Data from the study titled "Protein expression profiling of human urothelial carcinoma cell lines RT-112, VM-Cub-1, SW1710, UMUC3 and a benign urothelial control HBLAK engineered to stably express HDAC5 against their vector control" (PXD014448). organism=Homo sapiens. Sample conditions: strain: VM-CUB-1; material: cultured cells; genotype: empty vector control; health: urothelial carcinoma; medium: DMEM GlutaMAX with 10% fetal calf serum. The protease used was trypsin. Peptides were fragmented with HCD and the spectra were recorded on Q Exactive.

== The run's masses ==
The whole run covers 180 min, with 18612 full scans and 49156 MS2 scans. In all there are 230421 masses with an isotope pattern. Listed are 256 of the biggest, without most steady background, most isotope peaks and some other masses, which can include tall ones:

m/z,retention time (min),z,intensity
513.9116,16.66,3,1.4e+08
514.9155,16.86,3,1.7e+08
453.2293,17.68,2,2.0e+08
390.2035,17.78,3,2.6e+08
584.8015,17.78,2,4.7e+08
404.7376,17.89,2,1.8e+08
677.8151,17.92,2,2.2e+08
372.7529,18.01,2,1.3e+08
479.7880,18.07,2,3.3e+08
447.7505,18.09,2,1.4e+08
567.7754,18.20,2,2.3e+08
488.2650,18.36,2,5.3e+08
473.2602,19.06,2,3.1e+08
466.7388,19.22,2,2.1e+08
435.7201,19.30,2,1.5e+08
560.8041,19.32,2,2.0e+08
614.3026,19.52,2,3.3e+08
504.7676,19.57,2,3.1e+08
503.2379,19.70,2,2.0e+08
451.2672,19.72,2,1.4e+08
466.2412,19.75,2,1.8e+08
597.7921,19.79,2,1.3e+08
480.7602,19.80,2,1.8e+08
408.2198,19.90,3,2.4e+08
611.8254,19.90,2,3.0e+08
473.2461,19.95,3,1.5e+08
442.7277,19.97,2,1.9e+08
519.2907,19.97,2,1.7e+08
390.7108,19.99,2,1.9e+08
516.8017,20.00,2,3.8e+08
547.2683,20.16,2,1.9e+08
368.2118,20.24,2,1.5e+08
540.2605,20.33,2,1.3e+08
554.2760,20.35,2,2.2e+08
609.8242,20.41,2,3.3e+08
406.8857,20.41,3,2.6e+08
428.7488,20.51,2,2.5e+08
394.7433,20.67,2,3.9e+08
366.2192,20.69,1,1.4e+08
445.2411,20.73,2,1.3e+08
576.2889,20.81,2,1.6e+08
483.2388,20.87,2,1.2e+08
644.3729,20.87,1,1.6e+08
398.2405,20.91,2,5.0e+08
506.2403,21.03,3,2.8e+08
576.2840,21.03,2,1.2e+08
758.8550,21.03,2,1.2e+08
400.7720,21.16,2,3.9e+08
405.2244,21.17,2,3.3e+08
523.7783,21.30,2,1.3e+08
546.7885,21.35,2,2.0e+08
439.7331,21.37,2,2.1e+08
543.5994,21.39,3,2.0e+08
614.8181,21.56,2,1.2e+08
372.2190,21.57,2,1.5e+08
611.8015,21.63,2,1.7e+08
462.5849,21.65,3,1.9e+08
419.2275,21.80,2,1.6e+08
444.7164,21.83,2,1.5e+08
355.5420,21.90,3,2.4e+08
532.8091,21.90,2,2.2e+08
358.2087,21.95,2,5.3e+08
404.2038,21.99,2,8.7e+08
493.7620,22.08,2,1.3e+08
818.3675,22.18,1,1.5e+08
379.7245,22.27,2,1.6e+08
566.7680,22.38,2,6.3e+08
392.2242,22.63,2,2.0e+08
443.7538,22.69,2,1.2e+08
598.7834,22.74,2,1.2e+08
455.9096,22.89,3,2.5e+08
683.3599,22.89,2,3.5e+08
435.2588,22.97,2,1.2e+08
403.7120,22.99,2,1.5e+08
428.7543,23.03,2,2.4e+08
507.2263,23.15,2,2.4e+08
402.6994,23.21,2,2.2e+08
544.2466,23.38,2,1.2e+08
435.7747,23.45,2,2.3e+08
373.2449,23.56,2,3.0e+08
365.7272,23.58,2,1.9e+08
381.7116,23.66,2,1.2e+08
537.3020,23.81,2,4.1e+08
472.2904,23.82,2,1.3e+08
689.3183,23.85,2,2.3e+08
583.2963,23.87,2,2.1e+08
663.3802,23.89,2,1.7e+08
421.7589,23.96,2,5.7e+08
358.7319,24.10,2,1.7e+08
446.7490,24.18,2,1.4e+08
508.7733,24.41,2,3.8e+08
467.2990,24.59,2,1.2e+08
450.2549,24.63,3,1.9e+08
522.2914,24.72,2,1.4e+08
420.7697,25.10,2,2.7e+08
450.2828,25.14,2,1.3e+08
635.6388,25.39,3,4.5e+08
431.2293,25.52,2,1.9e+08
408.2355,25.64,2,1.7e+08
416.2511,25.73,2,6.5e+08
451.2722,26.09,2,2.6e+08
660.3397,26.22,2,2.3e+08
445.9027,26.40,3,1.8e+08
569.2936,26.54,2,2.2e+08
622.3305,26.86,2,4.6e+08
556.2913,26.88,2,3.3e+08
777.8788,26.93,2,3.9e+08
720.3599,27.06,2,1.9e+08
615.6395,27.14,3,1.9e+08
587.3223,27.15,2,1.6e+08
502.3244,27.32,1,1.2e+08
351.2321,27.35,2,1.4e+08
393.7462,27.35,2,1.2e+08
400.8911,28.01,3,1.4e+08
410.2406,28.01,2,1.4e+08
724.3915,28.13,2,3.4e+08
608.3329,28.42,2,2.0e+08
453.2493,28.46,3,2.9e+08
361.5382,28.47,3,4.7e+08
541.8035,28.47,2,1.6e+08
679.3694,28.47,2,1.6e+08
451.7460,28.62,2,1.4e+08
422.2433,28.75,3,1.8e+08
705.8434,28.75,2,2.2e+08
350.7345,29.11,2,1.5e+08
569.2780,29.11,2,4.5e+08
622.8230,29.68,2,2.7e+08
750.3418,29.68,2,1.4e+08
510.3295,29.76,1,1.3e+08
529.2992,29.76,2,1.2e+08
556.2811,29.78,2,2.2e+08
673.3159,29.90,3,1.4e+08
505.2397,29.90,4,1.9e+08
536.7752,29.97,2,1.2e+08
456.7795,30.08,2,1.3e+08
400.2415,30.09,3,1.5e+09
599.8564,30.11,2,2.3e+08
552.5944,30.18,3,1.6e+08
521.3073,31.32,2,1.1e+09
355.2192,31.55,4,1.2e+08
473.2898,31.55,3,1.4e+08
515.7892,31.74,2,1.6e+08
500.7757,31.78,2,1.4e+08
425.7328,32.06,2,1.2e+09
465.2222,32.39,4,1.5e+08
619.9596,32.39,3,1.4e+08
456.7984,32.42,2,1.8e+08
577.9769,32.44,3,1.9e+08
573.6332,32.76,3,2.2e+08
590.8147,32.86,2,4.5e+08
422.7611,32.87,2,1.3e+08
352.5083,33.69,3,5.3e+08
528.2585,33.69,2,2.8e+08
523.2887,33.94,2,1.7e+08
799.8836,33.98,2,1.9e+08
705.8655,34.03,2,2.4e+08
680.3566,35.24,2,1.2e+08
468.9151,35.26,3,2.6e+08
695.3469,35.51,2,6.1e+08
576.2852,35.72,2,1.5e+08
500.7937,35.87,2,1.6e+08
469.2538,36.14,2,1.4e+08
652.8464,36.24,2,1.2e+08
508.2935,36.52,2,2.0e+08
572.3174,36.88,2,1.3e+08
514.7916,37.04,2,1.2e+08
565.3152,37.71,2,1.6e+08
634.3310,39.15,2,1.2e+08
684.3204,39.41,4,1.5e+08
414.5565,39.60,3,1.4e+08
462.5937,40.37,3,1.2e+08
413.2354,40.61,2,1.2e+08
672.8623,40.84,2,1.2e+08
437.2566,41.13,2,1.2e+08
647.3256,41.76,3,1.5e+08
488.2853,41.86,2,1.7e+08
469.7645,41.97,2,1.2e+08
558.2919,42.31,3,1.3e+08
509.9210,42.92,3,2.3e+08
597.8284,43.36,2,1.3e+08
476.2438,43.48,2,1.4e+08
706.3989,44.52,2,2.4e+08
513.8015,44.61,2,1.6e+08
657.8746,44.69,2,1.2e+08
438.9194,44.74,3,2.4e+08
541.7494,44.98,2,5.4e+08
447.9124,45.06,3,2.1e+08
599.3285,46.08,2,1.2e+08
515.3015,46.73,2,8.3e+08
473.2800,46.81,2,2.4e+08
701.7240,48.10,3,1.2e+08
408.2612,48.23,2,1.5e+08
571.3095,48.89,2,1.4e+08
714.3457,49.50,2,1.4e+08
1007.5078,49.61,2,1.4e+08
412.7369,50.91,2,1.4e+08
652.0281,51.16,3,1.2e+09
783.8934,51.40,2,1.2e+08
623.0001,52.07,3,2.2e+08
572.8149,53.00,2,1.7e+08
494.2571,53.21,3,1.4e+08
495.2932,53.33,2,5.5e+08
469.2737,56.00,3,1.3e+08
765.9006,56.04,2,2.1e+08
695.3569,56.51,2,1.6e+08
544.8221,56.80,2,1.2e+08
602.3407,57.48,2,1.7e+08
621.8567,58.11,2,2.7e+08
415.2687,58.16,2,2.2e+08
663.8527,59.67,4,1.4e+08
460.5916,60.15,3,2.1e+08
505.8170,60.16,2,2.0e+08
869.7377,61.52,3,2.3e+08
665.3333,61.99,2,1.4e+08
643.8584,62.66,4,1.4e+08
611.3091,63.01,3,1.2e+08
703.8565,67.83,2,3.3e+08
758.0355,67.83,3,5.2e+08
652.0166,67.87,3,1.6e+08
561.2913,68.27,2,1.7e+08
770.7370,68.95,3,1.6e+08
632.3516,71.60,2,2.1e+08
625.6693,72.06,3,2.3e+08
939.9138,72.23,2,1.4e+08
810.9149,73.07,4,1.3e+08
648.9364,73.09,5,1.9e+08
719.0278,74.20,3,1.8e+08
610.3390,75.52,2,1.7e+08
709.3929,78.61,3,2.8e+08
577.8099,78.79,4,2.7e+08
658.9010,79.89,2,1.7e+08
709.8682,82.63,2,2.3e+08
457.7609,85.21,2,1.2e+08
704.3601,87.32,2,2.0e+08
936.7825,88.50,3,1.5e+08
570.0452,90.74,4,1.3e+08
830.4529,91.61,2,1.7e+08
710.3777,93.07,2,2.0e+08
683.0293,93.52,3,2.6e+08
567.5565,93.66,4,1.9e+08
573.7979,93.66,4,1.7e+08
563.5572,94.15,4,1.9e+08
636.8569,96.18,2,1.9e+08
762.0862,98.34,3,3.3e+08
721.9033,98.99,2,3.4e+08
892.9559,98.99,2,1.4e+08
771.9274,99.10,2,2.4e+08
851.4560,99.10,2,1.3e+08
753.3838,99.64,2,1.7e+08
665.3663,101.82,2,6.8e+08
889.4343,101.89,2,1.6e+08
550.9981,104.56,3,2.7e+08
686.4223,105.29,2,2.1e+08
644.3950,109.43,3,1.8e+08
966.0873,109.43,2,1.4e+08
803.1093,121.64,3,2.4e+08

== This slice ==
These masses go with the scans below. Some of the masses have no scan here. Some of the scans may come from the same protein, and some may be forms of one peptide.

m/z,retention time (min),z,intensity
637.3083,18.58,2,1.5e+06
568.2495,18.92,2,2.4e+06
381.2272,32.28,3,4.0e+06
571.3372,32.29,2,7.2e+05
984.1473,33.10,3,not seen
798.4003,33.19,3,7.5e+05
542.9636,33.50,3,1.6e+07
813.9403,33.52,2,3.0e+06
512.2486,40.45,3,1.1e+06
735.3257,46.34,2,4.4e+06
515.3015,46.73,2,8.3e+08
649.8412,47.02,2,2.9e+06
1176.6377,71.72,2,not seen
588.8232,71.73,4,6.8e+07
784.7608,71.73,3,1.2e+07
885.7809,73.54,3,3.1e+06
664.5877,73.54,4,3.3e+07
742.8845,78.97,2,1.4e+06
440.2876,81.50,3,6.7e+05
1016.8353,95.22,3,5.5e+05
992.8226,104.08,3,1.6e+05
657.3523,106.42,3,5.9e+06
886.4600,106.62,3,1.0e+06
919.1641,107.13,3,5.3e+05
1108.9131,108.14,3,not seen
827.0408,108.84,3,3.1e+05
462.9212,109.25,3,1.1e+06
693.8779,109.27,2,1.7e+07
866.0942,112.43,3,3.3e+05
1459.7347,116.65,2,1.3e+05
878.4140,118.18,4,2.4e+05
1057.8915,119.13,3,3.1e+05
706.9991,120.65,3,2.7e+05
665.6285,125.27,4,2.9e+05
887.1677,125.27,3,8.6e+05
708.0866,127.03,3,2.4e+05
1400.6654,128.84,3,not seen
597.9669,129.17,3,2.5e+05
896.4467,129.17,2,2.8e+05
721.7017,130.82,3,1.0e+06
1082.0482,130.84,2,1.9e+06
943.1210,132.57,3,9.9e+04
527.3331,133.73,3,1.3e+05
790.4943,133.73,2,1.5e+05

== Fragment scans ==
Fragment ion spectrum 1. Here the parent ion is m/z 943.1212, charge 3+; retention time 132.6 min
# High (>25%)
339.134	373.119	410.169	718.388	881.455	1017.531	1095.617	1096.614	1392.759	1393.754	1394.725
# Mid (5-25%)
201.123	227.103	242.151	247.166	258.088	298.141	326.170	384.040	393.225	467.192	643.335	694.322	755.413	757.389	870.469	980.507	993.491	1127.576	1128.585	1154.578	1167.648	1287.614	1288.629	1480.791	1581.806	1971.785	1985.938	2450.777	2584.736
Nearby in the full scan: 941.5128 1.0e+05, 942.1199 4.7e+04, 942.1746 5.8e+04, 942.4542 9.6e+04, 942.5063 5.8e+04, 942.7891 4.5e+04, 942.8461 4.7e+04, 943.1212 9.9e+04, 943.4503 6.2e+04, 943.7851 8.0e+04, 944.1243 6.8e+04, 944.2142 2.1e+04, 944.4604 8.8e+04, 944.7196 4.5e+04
Best match: LDPC[Carbamidomethyl]DLQPIFDDMLHFLNPEELR, probability 90%
Peak labels:
643.335  y(5)
757.389  y(6)
870.469  y(7)
1017.531  y(8)
1154.578  y(9)
993.491  y(16)++
326.170  b(3)
201.123  a(2)

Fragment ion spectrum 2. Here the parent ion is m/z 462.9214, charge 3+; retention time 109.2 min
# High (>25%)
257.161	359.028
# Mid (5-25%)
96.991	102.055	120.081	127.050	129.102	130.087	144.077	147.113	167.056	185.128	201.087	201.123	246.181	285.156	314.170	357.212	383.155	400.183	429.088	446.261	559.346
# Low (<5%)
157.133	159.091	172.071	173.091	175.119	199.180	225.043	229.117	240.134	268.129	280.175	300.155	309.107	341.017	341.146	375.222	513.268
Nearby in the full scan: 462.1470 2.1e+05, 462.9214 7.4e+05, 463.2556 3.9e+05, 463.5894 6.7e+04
Best match: [Carbamidomethyl]-NLDLDSIIAEVK, probability 85%
Peak labels:
147.113  y(1)
246.181  y(2)
375.222  y(3)
446.261  y(4)
559.346  y(5)
280.175  y(5)++
172.071  b(1)
285.156  b(2)
400.183  b(3)
513.268  b(4)
129.102  y(1)-H2O
130.087  y(1)-NH3
357.212  y(3)-H2O
268.129  b(2)-NH3
383.155  b(3)-NH3
144.077  a(1)
257.161  a(2)
157.133  internal-IA-CO
173.091  internal-AE-CO
185.128  internal-IA
201.087  internal-AE
201.123  internal-SI
229.117  internal-LD
300.155  internal-AEV
314.170  internal-IAE
102.055  imm(E)

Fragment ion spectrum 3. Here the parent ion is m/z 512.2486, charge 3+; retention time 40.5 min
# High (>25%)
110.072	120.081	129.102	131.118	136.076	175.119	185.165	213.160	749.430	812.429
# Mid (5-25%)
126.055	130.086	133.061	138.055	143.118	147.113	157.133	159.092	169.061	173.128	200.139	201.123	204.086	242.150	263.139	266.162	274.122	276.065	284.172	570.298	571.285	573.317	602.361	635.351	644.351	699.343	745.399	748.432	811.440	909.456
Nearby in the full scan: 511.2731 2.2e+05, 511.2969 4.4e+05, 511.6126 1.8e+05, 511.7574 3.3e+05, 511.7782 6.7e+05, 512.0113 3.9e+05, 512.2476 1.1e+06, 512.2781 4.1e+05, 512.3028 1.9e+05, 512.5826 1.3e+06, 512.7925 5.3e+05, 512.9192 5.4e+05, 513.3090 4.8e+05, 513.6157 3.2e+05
Best match: EGDFNNLTAAAFHK, probability 90%
Peak labels:
147.113  y(1)
284.172  y(2)
573.317  y(5)
644.351  y(6)
745.399  y(7)
129.102  y(1)-H2O
130.086  y(1)-NH3
266.162  y(2)-H2O
169.061  b(2)-H2O
110.072  imm(H)
120.081  imm(F)

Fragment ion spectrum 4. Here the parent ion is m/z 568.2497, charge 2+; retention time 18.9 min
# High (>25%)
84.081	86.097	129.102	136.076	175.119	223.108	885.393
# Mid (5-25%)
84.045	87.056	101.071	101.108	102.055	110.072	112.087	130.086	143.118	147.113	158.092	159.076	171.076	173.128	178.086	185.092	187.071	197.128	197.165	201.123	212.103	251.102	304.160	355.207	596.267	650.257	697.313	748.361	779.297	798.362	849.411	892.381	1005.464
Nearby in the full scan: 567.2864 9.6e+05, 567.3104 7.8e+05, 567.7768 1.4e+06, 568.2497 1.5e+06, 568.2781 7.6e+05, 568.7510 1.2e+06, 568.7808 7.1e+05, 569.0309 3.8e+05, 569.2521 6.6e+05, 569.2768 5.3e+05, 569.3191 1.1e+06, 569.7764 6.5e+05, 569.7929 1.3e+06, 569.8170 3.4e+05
Best match: SYSTTYEER, probability 99%
Peak labels:
175.119  y(1)
304.160  y(2)
596.267  y(4)
697.313  y(5)
798.362  y(6)
885.393  y(7)
251.102  b(2)
158.092  y(1)-NH3
223.108  a(2)
84.045  imm(E-H2O)
102.055  imm(E)
112.087  imm(R-NH3)
136.076  imm(Y)

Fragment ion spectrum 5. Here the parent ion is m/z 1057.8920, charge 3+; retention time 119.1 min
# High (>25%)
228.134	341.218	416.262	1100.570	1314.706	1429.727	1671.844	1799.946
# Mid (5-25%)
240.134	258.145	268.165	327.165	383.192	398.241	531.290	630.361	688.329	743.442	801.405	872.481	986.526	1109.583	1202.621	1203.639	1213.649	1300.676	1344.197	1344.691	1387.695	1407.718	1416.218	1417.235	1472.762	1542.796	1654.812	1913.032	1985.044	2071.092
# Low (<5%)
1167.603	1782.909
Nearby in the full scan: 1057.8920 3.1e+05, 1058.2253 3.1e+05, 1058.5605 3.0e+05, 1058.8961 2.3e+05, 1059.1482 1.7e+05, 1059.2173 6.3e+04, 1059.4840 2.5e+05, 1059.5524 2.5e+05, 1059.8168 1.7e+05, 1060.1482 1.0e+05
Best match: NIIGSSPVADFSAIKELDTLNNEIVDLQR, probability 99%
Peak labels:
416.262  y(3)
531.290  y(4)
630.361  y(5)
743.442  y(6)
872.481  y(7)
986.526  y(8)
1100.570  y(9)
1213.649  y(10)
1314.706  y(11)
1429.727  y(12)
1542.796  y(13)
1671.844  y(14)
1799.946  y(15)
1913.032  y(16)
2071.092  y(18)
1109.583  y(19)++
1202.621  y(21)++
1300.676  y(23)++
1344.197  y(24)++
1387.695  y(25)++
1416.218  y(26)++
1472.762  y(27)++
228.134  b(2)
341.218  b(3)
398.241  b(4)
1654.812  y(14)-NH3
1782.909  y(15)-NH3
1407.718  y(26)-NH3++
240.134  internal-KE-H2O
258.145  internal-KE
268.165  internal-PVA
383.192  internal-PVAD
1344.691  y(24)++ isotope

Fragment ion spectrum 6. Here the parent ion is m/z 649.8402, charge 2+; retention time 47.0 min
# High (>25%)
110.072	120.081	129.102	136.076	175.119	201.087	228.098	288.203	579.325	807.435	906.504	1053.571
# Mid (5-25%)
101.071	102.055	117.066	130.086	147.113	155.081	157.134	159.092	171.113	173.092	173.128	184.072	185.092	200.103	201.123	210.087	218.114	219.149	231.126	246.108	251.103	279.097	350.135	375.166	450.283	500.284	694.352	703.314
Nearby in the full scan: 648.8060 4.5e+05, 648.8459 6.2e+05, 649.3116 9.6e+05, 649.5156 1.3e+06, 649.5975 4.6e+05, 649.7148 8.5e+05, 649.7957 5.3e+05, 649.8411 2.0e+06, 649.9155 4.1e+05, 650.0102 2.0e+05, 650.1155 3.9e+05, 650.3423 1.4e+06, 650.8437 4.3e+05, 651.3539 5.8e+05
Best match: [Carbamidomethyl]-STFVLDEFKR, probability 65%
Peak labels:
175.119  y(1)
450.283  y(3)
579.325  y(4)
694.352  y(5)
807.435  y(6)
906.504  y(7)
1053.571  y(8)
246.108  b(2)
228.098  b(2)-H2O
375.166  b(3)-H2O
117.066  a(1)
218.114  a(2)
102.055  imm(E)
120.081  imm(F)

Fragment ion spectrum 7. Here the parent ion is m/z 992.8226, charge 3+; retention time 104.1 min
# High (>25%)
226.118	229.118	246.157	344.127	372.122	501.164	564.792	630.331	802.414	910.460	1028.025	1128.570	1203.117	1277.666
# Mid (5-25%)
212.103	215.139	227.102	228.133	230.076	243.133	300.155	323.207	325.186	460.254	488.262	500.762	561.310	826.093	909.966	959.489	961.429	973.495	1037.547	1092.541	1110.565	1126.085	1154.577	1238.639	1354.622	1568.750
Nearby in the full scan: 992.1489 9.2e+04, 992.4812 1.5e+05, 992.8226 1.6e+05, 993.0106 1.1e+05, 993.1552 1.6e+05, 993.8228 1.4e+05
Best match: C[Pyro-carbamidomethyl]EVEAPGPVHVYWLLDGAPVQDTERR, probability 40%
Peak labels:
460.254  y(3)
561.310  y(4)
500.762  y(8)++
1128.570  y(10)
564.792  y(10)++
909.966  y(15)++
959.489  y(16)++
1028.025  y(17)++
1126.085  y(19)++
1154.577  y(20)++
1203.117  y(21)++
1238.639  y(22)++
372.122  b(3)
501.164  b(4)
1110.565  y(10)-H2O
344.127  a(3)
226.118  internal-APG
228.133  internal-VQ
229.118  internal-EV
300.155  internal-VEA
325.186  internal-PVQ
488.262  internal-PGPVH

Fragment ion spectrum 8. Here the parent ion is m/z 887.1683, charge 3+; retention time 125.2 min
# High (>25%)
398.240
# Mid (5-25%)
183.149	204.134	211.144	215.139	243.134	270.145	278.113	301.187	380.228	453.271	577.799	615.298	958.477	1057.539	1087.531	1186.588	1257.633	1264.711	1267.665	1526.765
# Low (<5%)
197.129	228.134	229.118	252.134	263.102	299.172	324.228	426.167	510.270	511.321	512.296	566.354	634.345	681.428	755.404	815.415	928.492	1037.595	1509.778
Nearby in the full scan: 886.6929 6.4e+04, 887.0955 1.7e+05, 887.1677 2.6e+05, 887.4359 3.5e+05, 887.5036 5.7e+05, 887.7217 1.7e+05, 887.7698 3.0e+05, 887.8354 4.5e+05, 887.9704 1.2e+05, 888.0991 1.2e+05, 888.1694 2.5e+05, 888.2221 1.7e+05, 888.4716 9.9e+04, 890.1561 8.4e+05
Best match: LTEVKDELEPLLELVEQGIIPPGK, probability 99%
Peak labels:
204.134  y(2)
301.187  y(3)
398.240  y(4)
511.321  y(5)
681.428  y(7)
1037.595  y(10)
215.139  b(2)
815.415  b(7)
928.492  b(8)
1057.539  b(9)
577.799  b(10)++
1267.665  b(11)
634.345  b(11)++
755.404  b(13)++
380.228  y(4)-H2O
197.129  b(2)-H2O
183.149  internal-PL-CO
211.144  internal-PL
229.118  internal-EV
243.134  internal-EL
252.134  internal-PPG
299.172  internal-QGI
324.228  internal-PLL
453.271  internal-LEPL
566.354  internal-PLLEL

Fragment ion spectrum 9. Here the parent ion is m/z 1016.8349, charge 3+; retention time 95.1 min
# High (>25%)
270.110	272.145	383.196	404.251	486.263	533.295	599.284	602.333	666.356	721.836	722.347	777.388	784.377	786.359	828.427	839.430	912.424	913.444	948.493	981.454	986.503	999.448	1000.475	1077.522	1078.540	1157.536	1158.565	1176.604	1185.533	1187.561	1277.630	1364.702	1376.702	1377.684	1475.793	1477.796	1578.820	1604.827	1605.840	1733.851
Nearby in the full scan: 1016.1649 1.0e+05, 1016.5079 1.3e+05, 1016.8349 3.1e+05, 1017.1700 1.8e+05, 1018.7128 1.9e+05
Best match: unknown

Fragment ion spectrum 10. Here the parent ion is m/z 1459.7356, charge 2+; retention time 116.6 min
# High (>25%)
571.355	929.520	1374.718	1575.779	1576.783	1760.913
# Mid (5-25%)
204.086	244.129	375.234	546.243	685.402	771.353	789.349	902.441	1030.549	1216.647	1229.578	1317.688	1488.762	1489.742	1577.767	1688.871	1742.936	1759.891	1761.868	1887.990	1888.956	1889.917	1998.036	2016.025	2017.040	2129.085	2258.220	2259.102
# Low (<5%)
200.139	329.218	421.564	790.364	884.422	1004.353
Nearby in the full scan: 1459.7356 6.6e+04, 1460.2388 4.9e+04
Best match: SGVISDTELQQALSN[Deamidated]GTWTPFNPVTVR, probability 60%; else SGVISDTELQQALSNGTWTPFNPVTVR picked at isotope +1, probability 35%; else SGVISDTELQQ[Deamidated]ALSNGTWTPFNPVTVR, probability 5%
Peak labels (first sequence):
375.234  y(3)
571.355  y(5)
685.402  y(6)
929.520  y(8)
1030.549  y(9)
1216.647  y(10)
1317.688  y(11)
1374.718  y(12)
1489.742  y(13)
1576.783  y(14)
1760.913  y(16)
1888.956  y(17)
2017.040  y(18)
2259.102  y(20)
244.129  b(3)
789.349  b(8)
902.441  b(9)
1229.578  b(12)
771.353  b(8)-H2O
884.422  b(9)-H2O

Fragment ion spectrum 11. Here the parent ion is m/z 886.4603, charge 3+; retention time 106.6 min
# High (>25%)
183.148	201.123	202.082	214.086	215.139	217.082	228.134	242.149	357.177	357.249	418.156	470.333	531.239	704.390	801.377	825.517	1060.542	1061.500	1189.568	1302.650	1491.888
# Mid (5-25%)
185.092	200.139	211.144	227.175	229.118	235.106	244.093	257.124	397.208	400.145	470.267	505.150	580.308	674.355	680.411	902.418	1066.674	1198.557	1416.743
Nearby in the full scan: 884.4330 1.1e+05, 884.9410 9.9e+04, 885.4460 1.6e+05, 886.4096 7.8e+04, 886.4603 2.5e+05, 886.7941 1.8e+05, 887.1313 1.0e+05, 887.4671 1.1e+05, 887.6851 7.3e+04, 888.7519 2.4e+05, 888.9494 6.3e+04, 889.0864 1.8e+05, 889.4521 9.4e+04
Best match: SNSEIIC[Carbamidomethyl]C[Carbamidomethyl]TTPSLQQLNLQLPLK, probability 90%
Peak labels:
357.249  y(3)
470.333  y(4)
825.517  y(7)
1491.888  y(13)
202.082  b(2)
418.156  b(4)
531.239  b(5)
400.145  b(4)-H2O

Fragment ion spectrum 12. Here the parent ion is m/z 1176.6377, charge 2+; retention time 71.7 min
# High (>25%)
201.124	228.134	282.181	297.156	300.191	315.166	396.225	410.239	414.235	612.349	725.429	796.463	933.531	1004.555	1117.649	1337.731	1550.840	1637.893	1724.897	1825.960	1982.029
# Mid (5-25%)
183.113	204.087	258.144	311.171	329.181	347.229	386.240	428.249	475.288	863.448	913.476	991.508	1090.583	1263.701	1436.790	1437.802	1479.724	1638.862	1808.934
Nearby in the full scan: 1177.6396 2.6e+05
Best match: ISVAGVTSSNVGYLAHAIHQVTK, probability 99%
Peak labels:
347.229  y(3)
475.288  y(4)
612.349  y(5)
725.429  y(6)
796.463  y(7)
933.531  y(8)
1004.555  y(9)
1117.649  y(10)
1337.731  y(12)
1436.790  y(13)
1550.840  y(14)
1637.893  y(15)
1724.897  y(16)
1825.960  y(17)
913.476  y(17)++
1982.029  y(19)
991.508  y(19)++
201.124  b(2)
300.191  b(3)
428.249  b(5)
1263.701  y(11)-NH3
1808.934  y(17)-NH3
183.113  b(2)-H2O
282.181  b(3)-H2O
410.239  b(5)-H2O
228.134  internal-QV
258.144  internal-SVA
311.171  internal-QVT-H2O
315.166  internal-SVAG
329.181  internal-QVT
1437.802  y(13) isotope

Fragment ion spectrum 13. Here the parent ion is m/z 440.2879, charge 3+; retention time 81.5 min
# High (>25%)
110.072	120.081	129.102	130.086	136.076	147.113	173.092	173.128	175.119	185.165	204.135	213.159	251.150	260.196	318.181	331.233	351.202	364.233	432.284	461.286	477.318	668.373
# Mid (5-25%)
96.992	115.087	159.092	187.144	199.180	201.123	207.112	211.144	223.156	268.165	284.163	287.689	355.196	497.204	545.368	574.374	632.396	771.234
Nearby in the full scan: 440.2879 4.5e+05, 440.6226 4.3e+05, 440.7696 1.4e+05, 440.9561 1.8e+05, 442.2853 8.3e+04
Best match: LLHLPLSLTALK, probability 99%
Peak labels:
147.113  y(1)
260.196  y(2)
331.233  y(3)
432.284  y(4)
545.368  y(5)
632.396  y(6)
364.233  b(3)
477.318  b(4)
574.374  b(5)
287.689  b(5)++
129.102  y(1)-H2O
130.086  y(1)-NH3
199.180  a(2)
173.092  internal-TA
173.128  internal-LS-CO
201.123  internal-LS
211.144  internal-LP
223.156  internal-LH-CO
251.150  internal-LH
461.286  internal-LHLP
110.072  imm(H)

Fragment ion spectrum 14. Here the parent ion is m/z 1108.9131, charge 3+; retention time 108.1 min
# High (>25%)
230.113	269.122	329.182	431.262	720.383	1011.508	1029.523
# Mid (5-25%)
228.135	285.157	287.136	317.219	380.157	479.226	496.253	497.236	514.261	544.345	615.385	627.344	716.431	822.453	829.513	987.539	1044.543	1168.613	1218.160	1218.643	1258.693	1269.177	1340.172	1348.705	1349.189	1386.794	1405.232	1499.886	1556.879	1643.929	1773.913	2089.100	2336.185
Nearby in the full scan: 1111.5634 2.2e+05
Best match: GQTQVLC[Carbamidomethyl]TVTFDSLESGIKSDQVITAINGIK picked at isotope +2, probability 99%
Peak labels:
317.219  y(3)
431.262  y(4)
544.345  y(5)
615.385  y(6)
716.431  y(7)
829.513  y(8)
1258.693  y(12)
1386.794  y(13)
1499.886  y(14)
1556.879  y(15)
1643.929  y(16)
1044.543  y(20)++
1168.613  y(22)++
1218.160  y(23)++
1348.705  y(25)++
1405.232  y(26)++
287.136  b(3)
514.261  b(5)
627.344  b(6)
1340.172  y(25)-NH3++
269.122  b(3)-H2O
496.253  b(5)-H2O
497.236  b(5)-NH3
228.135  internal-QV
230.113  internal-QT
285.157  internal-ING
329.182  internal-TQV

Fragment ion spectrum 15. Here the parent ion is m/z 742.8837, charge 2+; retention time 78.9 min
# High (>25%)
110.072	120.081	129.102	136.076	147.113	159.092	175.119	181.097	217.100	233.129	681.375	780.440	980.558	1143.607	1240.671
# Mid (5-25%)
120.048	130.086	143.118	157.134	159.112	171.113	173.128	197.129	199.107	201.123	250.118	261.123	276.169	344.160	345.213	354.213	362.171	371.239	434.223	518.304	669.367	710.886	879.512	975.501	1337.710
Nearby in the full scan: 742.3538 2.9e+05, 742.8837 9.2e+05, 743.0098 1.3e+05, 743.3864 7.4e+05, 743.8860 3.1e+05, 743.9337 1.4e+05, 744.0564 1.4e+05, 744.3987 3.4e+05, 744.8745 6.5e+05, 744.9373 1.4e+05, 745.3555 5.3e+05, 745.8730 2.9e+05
Best match: M[Oxidation]PPYTVVYFPVR, probability 99%
Peak labels:
175.119  y(1)
371.239  y(3)
518.304  y(4)
681.375  y(5)
780.440  y(6)
879.512  y(7)
980.558  y(8)
1143.607  y(9)
1240.671  y(10)
1337.710  y(11)
669.367  y(11)++
354.213  y(3)-NH3
181.097  b(2)-CH4SO
120.048  a(1)
217.100  a(2)
710.886  parent-CH4SO++
173.128  internal-TV-CO
197.129  internal-PV
201.123  internal-TV
233.129  internal-PY-CO
261.123  internal-PY
344.160  internal-PYT-H2O
362.171  internal-PYT
120.081  imm(F)
136.076  imm(Y)

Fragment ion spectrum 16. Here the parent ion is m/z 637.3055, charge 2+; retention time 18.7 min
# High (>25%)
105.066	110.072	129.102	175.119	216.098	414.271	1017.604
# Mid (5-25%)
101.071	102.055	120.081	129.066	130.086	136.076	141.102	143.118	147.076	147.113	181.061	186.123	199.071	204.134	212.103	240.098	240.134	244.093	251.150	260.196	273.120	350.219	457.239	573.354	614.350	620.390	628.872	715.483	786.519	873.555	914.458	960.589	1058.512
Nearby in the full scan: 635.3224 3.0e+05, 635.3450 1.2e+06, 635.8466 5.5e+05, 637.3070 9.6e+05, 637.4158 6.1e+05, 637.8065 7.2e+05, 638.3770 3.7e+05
Best match: SQGSGNEAEPLGK, probability 99%
Peak labels:
147.113  y(1)
204.134  y(2)
414.271  y(4)
614.350  y(6)
914.458  y(9)
1058.512  y(11)
216.098  b(2)
273.120  b(3)
129.102  y(1)-H2O
130.086  y(1)-NH3
186.123  y(2)-H2O
199.071  b(2)-NH3
101.071  imm(Q)
102.055  imm(E)
Probably mixed in: EKGSSASLVLKR, 2+, precursor 637.88. Ions: y(1) 175.119, y(6) 715.483, y(7) 786.519, y(8) 873.555, y(9) 960.589, y(10) 1017.604

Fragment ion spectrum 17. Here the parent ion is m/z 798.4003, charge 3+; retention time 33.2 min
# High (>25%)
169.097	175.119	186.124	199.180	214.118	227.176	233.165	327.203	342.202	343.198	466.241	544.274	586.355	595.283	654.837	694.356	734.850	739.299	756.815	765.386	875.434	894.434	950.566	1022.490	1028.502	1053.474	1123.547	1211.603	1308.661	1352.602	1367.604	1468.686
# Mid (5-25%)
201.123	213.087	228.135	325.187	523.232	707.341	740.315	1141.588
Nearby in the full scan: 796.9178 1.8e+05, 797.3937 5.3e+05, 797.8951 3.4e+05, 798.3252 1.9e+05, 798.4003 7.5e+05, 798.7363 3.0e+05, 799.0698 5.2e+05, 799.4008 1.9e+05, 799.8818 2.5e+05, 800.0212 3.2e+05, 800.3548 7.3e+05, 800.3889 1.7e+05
Best match: NVLSETPAIC[Carbamidomethyl]PPQNTENQRPK, probability 90%
Peak labels:
1211.603  y(10)
1308.661  y(11)
654.837  y(11)++
1468.686  y(12)
734.850  y(12)++
875.434  y(15)++
214.118  b(2)
327.203  b(3)
186.124  a(2)

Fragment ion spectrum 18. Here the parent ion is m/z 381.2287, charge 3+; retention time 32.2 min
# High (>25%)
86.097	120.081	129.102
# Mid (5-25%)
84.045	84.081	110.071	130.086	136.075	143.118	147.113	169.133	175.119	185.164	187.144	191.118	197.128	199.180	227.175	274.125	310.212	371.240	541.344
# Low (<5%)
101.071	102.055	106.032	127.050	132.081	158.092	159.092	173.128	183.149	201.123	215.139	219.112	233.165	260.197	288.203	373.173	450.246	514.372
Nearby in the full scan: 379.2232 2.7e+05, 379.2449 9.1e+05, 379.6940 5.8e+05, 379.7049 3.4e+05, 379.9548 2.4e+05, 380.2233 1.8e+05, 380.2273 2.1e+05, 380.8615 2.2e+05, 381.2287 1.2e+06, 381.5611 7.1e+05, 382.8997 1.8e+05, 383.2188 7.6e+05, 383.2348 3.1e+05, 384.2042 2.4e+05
Best match: TLRTEGPVIR, probability 99%
Peak labels:
175.119  y(1)
288.203  y(2)
541.344  y(5)
215.139  b(2)
371.240  b(3)
158.092  y(1)-NH3
197.128  b(2)-H2O
187.144  a(2)
310.212  internal-PVI
84.045  imm(E-H2O)
86.097  imm(L/I)
102.055  imm(E)

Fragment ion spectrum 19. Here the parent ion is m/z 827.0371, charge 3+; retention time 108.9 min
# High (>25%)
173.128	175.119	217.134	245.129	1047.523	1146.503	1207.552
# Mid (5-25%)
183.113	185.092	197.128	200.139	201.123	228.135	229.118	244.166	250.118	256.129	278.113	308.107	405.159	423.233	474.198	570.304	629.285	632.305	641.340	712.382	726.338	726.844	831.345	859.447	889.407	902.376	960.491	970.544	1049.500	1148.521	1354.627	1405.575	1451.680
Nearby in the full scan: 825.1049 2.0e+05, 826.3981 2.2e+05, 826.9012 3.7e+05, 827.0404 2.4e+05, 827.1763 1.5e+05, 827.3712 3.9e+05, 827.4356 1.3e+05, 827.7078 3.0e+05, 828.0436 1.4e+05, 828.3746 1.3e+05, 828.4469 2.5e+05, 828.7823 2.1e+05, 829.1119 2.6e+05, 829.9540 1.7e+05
Best match: IDPFGGDPFKGSDPFASDC[Carbamidomethyl]FFR, probability 90%
Peak labels:
175.119  y(1)
629.285  y(4)
831.345  y(6)
902.376  y(7)
1146.503  y(9)
1405.575  y(12)
889.407  y(15)++
229.118  b(2)
201.123  a(2)
474.198  internal-PFGGD
632.305  internal-PFKGSD

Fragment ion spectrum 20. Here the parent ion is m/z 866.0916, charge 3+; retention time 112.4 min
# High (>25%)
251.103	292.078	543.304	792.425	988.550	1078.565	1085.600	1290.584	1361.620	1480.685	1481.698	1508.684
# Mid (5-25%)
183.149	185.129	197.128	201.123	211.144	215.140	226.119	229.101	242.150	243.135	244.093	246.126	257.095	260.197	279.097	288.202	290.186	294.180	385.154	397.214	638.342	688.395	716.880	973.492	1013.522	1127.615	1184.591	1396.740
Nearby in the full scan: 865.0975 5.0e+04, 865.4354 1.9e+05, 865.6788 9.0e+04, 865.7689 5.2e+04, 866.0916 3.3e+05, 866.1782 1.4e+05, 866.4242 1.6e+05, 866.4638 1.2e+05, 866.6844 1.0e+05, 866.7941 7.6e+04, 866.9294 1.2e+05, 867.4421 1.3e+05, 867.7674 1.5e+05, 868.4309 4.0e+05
Best match: not identified

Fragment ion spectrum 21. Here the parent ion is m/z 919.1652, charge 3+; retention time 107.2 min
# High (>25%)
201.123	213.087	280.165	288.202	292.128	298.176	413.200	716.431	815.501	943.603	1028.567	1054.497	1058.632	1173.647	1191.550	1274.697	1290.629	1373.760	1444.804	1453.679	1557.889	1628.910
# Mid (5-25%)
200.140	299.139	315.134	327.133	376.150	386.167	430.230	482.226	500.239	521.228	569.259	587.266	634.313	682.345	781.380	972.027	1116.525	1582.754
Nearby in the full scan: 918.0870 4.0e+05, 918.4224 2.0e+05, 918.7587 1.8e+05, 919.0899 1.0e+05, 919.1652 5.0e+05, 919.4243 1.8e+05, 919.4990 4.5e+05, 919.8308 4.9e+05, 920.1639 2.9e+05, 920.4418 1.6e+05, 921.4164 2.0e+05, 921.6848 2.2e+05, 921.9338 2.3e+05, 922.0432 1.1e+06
Best match: SPLSDSILGEQALAVTDDKVSVLELR, probability 99%
Peak labels:
288.202  y(2)
716.431  y(6)
815.501  y(7)
943.603  y(8)
1058.632  y(9)
1173.647  y(10)
1274.697  y(11)
1373.760  y(12)
1444.804  y(13)
1557.889  y(14)
1628.910  y(15)
972.027  y(18)++
1028.567  y(19)++
298.176  b(3)
500.239  b(5)
587.266  b(6)
280.165  b(3)-H2O
482.226  b(5)-H2O
569.259  b(6)-H2O
682.345  b(7)-H2O
201.123  internal-LS
386.167  internal-GEQA
430.230  internal-DKVS

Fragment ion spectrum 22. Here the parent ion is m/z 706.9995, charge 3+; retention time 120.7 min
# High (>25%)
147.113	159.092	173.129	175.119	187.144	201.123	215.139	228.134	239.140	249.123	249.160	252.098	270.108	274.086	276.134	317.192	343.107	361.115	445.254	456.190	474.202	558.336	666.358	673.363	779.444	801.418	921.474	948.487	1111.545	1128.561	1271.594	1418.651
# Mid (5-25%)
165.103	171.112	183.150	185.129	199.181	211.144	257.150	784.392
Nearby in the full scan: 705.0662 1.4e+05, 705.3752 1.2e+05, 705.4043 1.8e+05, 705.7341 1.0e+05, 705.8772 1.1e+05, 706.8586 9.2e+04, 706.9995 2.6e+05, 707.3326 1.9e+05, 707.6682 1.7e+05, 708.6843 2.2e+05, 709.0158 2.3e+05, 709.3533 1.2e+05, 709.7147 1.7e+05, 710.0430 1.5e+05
Best match: [Acetyl]-AC[Carbamidomethyl]SIVQFC[Carbamidomethyl]YFQDLQAAR, probability 99%
Peak labels:
175.119  y(1)
317.192  y(3)
445.254  y(4)
558.336  y(5)
673.363  y(6)
801.418  y(7)
948.487  y(8)
1111.545  y(9)
1271.594  y(10)
1418.651  y(11)
274.086  b(2)
361.115  b(3)
474.202  b(4)
784.392  y(7)-NH3
343.107  b(3)-H2O
456.190  b(4)-H2O
173.129  internal-SI-CO
201.123  internal-SI
228.134  internal-VQ
276.134  internal-QF

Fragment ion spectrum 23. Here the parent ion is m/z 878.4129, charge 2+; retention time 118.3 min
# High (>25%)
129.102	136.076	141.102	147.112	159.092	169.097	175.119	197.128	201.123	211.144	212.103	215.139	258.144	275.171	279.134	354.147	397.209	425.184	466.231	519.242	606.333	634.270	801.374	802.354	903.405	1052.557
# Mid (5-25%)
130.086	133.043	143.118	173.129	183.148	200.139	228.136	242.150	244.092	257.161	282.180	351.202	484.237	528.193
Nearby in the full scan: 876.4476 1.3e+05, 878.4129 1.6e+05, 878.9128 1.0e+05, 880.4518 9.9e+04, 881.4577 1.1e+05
Best match: no peptide assigned

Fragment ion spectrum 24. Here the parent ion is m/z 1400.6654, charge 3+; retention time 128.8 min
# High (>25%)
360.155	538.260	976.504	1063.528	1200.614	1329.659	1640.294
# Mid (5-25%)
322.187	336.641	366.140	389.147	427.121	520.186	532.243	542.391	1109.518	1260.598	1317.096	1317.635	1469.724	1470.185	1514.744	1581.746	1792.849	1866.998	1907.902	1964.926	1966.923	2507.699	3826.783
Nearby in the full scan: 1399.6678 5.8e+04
Best match: LDC[Carbamidomethyl]PFDTAVQLAAYNLQAELGDYDLAEHSPELVSEFR picked at isotope +3, probability 65%; else LDC[Carbamidomethyl]PFDTAVQLAAYN[Deamidated]LQAELGDYDLAEHSPELVSEFR picked at isotope +2, probability 20%; else LDC[Carbamidomethyl]PFDTAVQLAAYNLQ[Deamidated]AELGDYDLAEHSPELVSEFR picked at isotope +2, probability 5%
The extra dalton could be deamidation or an isotope peak.
Peak labels (first sequence):
322.187  y(2)
538.260  y(4)
976.504  y(8)
1063.528  y(9)
1200.614  y(10)
1329.659  y(11)
389.147  b(3)
1260.598  b(11)
1792.849  b(16)
360.155  internal-PFD
520.186  internal-DC[Carbamidomethyl]PF

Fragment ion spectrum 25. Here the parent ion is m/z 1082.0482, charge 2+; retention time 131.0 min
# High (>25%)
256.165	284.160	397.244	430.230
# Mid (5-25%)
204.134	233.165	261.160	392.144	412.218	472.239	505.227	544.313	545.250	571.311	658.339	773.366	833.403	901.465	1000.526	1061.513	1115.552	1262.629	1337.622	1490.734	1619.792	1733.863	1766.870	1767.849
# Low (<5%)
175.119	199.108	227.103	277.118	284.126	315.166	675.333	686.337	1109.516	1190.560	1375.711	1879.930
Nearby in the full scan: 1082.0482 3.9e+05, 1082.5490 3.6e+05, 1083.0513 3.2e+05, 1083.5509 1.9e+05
Best match: [Acetyl]-AGILFEDIFDVKDIDPEGK, probability 99%
Peak labels:
204.134  y(2)
430.230  y(4)
658.339  y(6)
773.366  y(7)
1000.526  y(9)
1115.552  y(10)
1375.711  y(12)
1490.734  y(13)
1619.792  y(14)
1879.930  y(16)
284.160  b(3)
397.244  b(4)
544.313  b(5)
901.465  b(8)
1262.629  b(11)
1733.863  b(15)
315.166  y(3)-H2O
412.218  y(4)-H2O
256.165  a(3)
199.108  internal-PE-CO
227.103  internal-PE
233.165  internal-LF-CO
261.160  internal-LF
277.118  internal-FE
284.126  internal-PEG
392.144  internal-FED
472.239  internal-KDID
505.227  internal-LFED

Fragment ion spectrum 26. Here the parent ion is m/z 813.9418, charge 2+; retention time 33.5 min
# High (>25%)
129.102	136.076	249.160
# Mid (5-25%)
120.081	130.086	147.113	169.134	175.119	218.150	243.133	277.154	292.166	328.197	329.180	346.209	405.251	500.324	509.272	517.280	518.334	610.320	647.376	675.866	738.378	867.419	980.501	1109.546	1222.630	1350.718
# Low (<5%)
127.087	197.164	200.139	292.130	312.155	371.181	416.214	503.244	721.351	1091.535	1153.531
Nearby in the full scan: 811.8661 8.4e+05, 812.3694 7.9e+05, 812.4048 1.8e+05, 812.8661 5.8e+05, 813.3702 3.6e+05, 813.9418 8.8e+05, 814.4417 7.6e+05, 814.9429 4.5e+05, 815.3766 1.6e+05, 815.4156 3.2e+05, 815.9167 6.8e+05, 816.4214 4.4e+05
Best match: LYKLELEQTYQAK, probability 99%
Peak labels:
147.113  y(1)
218.150  y(2)
346.209  y(3)
509.272  y(4)
610.320  y(5)
738.378  y(6)
867.419  y(7)
980.501  y(8)
1109.546  y(9)
1222.630  y(10)
1350.718  y(11)
675.866  y(11)++
277.154  b(2)
405.251  b(3)
518.334  b(4)
647.376  b(5)
129.102  y(1)-H2O
130.086  y(1)-NH3
200.139  y(2)-H2O
328.197  y(3)-H2O
329.180  y(3)-NH3
721.351  y(6)-NH3
1091.535  y(9)-H2O
500.324  b(4)-H2O
249.160  a(2)
243.133  internal-LE
292.130  internal-YQ
292.166  internal-YK
136.076  imm(Y)

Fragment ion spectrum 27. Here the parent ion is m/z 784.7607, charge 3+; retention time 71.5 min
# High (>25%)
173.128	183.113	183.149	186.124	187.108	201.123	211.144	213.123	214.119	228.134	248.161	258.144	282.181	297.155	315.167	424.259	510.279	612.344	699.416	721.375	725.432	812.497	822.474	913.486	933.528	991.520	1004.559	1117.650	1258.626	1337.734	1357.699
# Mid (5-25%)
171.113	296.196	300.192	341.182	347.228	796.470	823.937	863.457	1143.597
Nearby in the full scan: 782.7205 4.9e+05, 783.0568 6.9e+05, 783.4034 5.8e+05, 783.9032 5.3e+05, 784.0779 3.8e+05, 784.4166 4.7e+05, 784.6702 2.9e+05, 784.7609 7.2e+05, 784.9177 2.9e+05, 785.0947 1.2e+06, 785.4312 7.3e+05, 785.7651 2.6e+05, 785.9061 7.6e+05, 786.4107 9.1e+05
Same neutral mass as scan 12, at another charge and at about the same time. Shared peaks include scan 12's y(6), y(7), y(8), y(9), y(10), y(12), y(17)++ and y(19)++.
Best match: ISVAGVTSSNVGYLAHAIHQVTK, probability 99%
Peak labels:
248.161  y(2)
347.228  y(3)
612.344  y(5)
725.432  y(6)
796.470  y(7)
933.528  y(8)
1004.559  y(9)
1117.650  y(10)
1337.734  y(12)
913.486  y(17)++
991.520  y(19)++
201.123  b(2)
300.192  b(3)
183.113  b(2)-H2O
282.181  b(3)-H2O
173.128  a(2)
171.113  internal-VA
186.124  internal-NV-CO
187.108  internal-SV
214.119  internal-NV
228.134  internal-QV
258.144  internal-SVA
315.167  internal-SVAG

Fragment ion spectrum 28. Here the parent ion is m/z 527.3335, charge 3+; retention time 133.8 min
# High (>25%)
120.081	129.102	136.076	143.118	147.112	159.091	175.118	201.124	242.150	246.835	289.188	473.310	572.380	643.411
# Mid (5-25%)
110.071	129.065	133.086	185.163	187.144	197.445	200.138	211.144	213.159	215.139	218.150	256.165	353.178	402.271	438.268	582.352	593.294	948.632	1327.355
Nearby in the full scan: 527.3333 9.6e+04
Best match: AGIIQVLLEAVAIAAK, probability 99%
Peak labels:
147.112  y(1)
218.150  y(2)
289.188  y(3)
402.271  y(4)
473.310  y(5)
572.380  y(6)
643.411  y(7)
129.065  b(2)
242.150  b(3)
582.352  b(6)
129.102  y(1)-H2O
200.138  y(2)-H2O
201.124  y(2)-NH3
256.165  internal-AIA

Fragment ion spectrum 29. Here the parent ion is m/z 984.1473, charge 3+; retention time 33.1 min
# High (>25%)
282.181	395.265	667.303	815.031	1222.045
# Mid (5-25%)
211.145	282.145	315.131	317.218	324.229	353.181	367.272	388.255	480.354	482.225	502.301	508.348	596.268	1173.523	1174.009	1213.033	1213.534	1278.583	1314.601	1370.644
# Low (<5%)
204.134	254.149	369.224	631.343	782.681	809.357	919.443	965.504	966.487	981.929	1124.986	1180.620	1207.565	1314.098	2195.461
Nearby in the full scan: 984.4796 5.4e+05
Best match: LPLALPPASQGC[Carbamidomethyl]SSGGGGGGSSAGGSGNSRPPR, probability 90%
Peak labels:
369.224  y(3)
981.929  y(23)++
1124.986  y(26)++
1173.523  y(27)++
1222.045  y(28)++
1278.583  y(29)++
1314.098  y(30)++
1370.644  y(31)++
211.145  b(2)
324.229  b(3)
395.265  b(4)
508.348  b(5)
966.487  y(10)-H2O
1213.033  y(28)-H2O++
1213.534  y(28)-NH3++
367.272  a(4)
480.354  a(5)
282.181  internal-PLA
353.181  internal-PPAS
1314.601  y(30)++ isotope

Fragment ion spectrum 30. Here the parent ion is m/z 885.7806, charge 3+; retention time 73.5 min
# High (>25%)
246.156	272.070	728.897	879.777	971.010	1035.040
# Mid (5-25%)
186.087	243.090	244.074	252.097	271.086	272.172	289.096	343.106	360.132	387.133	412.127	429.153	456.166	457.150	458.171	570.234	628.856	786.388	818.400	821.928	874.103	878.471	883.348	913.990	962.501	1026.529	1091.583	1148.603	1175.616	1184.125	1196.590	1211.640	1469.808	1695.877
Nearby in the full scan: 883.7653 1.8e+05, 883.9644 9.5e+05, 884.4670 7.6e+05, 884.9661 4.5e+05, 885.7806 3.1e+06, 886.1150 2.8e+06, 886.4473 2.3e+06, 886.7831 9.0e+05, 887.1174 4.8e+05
Best match: QC[Carbamidomethyl]ANLQNAIADAEQRGELALKDAR, probability 90%
Peak labels:
246.156  y(2)
628.856  y(11)++
728.897  y(13)++
821.928  y(15)++
878.471  y(16)++
913.990  y(17)++
971.010  y(18)++
1035.040  y(19)++
1091.583  y(20)++
1148.603  y(21)++
1184.125  y(22)++
289.096  b(2)
360.132  b(3)
962.501  y(18)-NH3++
1026.529  y(19)-NH3++
1175.616  y(22)-NH3++
271.086  b(2)-H2O
272.070  b(2)-NH3
343.106  b(3)-NH3
456.166  b(4)-H2O
457.150  b(4)-NH3
570.234  b(5)-NH3
1196.590  b(22)-H2O++
879.777  parent-H2O+++
186.087  internal-AN

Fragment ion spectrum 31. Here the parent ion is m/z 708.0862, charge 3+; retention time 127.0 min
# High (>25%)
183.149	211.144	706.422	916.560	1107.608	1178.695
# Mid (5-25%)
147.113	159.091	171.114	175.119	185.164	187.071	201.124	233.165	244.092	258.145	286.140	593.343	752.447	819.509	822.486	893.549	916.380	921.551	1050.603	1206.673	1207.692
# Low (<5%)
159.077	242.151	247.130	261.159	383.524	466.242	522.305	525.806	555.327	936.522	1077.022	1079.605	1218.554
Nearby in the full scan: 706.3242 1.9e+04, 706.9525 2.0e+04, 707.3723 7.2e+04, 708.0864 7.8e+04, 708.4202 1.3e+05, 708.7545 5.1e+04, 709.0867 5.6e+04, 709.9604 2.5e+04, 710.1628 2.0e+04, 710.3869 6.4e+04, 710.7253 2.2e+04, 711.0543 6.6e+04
Best match: [Carbamidomethyl]-IDLRPVLGEGVPILASFLR, probability 85%
Peak labels:
175.119  y(1)
522.305  y(4)
593.343  y(5)
706.422  y(6)
819.509  y(7)
916.560  y(8)
171.114  b(1)
286.140  b(2)
555.327  b(4)
921.551  b(8)
1050.603  b(9)
525.806  b(9)++
1107.608  b(10)
1206.673  b(11)
258.145  a(2)
1178.695  a(11)
159.077  internal-AS
183.149  internal-PI-CO
187.071  internal-GE
211.144  internal-PI
233.165  internal-FL-CO
244.092  internal-GEG
261.159  internal-FL

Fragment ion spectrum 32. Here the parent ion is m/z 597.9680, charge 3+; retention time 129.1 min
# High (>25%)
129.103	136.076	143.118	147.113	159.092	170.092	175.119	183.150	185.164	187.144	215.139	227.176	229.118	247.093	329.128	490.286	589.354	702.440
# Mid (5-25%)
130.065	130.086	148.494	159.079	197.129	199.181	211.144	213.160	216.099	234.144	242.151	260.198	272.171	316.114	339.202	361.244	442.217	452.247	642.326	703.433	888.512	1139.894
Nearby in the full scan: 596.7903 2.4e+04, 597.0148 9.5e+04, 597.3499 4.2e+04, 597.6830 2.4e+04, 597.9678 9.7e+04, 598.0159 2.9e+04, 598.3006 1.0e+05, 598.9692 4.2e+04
Best match: GTGLDEAMEWLVETLK, probability 99%
Peak labels:
147.113  y(1)
260.198  y(2)
361.244  y(3)
490.286  y(4)
589.354  y(5)
702.440  y(6)
888.512  y(7)
159.079  b(2)
216.099  b(3)
129.103  y(1)-H2O
130.086  y(1)-NH3
316.114  internal-DEA
159.092  imm(W)

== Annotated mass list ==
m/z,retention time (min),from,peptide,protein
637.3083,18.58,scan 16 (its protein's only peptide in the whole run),SQGSGNEAEPLGK,SPATS2L (rests on one peptide)
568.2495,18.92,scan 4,SYSTTYEER,SLC1A5
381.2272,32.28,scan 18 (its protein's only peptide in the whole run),TLRTEGPVIR,XKR7 (rests on one peptide)
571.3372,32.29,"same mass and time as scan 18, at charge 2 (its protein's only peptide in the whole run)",TLRTEGPVIR,XKR7 (rests on one peptide)
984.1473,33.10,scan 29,LPLALPPASQGC[Carbamidomethyl]SSGGGGGGSSAGGSGNSRPPR,HSPBP1
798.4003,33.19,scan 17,NVLSETPAIC[Carbamidomethyl]PPQNTENQRPK,WDHD1
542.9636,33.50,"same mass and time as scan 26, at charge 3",LYKLELEQTYQAK,LMNB2
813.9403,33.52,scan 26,LYKLELEQTYQAK,LMNB2
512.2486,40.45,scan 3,EGDFNNLTAAAFHK,PWP2
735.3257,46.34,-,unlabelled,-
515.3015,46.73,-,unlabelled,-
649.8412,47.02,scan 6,[Carbamidomethyl]-STFVLDEFKR (uncertain),"EEF1G, if the peptide is right"
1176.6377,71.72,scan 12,ISVAGVTSSNVGYLAHAIHQVTK,GOT2
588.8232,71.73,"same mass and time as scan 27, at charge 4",ISVAGVTSSNVGYLAHAIHQVTK,GOT2
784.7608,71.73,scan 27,ISVAGVTSSNVGYLAHAIHQVTK,GOT2
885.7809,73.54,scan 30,QC[Carbamidomethyl]ANLQNAIADAEQRGELALKDAR,"KRT5 (or a close relative), a contaminant"
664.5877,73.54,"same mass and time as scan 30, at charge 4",QC[Carbamidomethyl]ANLQNAIADAEQRGELALKDAR,"KRT5 (or a close relative), a contaminant"
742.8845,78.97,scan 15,M[Oxidation]PPYTVVYFPVR,GSTP1
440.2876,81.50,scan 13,LLHLPLSLTALK,LRRC1
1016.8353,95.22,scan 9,unlabelled,-
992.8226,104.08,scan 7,C[Pyro-carbamidomethyl]EVEAPGPVHVYWLLDGAPVQDTERR (only a guess),"PTK7, if the peptide is right"
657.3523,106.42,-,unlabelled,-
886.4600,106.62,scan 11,SNSEIIC[Carbamidomethyl]C[Carbamidomethyl]TTPSLQQLNLQLPLK,MET
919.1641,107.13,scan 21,SPLSDSILGEQALAVTDDKVSVLELR,TMEM132A
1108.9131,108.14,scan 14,GQTQVLC[Carbamidomethyl]TVTFDSLESGIKSDQVITAINGIK picked at isotope +2,PNPT1
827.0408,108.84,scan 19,IDPFGGDPFKGSDPFASDC[Carbamidomethyl]FFR,EPS15
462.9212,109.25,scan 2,[Carbamidomethyl]-NLDLDSIIAEVK,"KRT5 (or a close relative), a contaminant"
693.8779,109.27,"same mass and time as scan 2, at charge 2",[Carbamidomethyl]-NLDLDSIIAEVK,"KRT5 (or a close relative), a contaminant"
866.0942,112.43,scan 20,unlabelled,-
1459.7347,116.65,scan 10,SGVISDTELQQALSN[Deamidated]GTWTPFNPVTVR (modification uncertain),PDCD6
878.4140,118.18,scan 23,unlabelled,-
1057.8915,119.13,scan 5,NIIGSSPVADFSAIKELDTLNNEIVDLQR,EPS15
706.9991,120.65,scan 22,[Acetyl]-AC[Carbamidomethyl]SIVQFC[Carbamidomethyl]YFQDLQAAR,RAB3GAP2
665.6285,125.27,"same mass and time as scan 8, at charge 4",LTEVKDELEPLLELVEQGIIPPGK,UTP3
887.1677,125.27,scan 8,LTEVKDELEPLLELVEQGIIPPGK,UTP3
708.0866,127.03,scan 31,[Carbamidomethyl]-IDLRPVLGEGVPILASFLR,CAND1
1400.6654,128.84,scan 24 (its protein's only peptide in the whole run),LDC[Carbamidomethyl]PFDTAVQLAAYNLQAELGDYDLAEHSPELVSEFR picked at isotope +3 (uncertain),EPB41L5 (rests on one peptide)
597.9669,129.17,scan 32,GTGLDEAMEWLVETLK,ARL1
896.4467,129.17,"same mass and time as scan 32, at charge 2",GTGLDEAMEWLVETLK,ARL1
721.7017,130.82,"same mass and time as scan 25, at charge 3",[Acetyl]-AGILFEDIFDVKDIDPEGK,POLR2H
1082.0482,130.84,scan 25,[Acetyl]-AGILFEDIFDVKDIDPEGK,POLR2H
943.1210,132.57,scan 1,LDPC[Carbamidomethyl]DLQPIFDDMLHFLNPEELR,TNFRSF21
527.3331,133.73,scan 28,AGIIQVLLEAVAIAAK,EFR3A
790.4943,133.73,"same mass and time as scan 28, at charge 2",AGIIQVLLEAVAIAAK,EFR3A

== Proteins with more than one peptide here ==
- Scans 2 and 30: 2 peptides of Keratin, type II cytoskeletal 5 (KRT5, P13647), a common contaminant. These scans cover residues 332-343 and 406-429 of its 590 residues. 1 of the peptides could also come from a close relative.
- Scans 5 and 19: 2 peptides of Epidermal growth factor receptor substrate 15 (EPS15, P42566). These scans cover residues 319-347 and 639-660 of its 896 residues.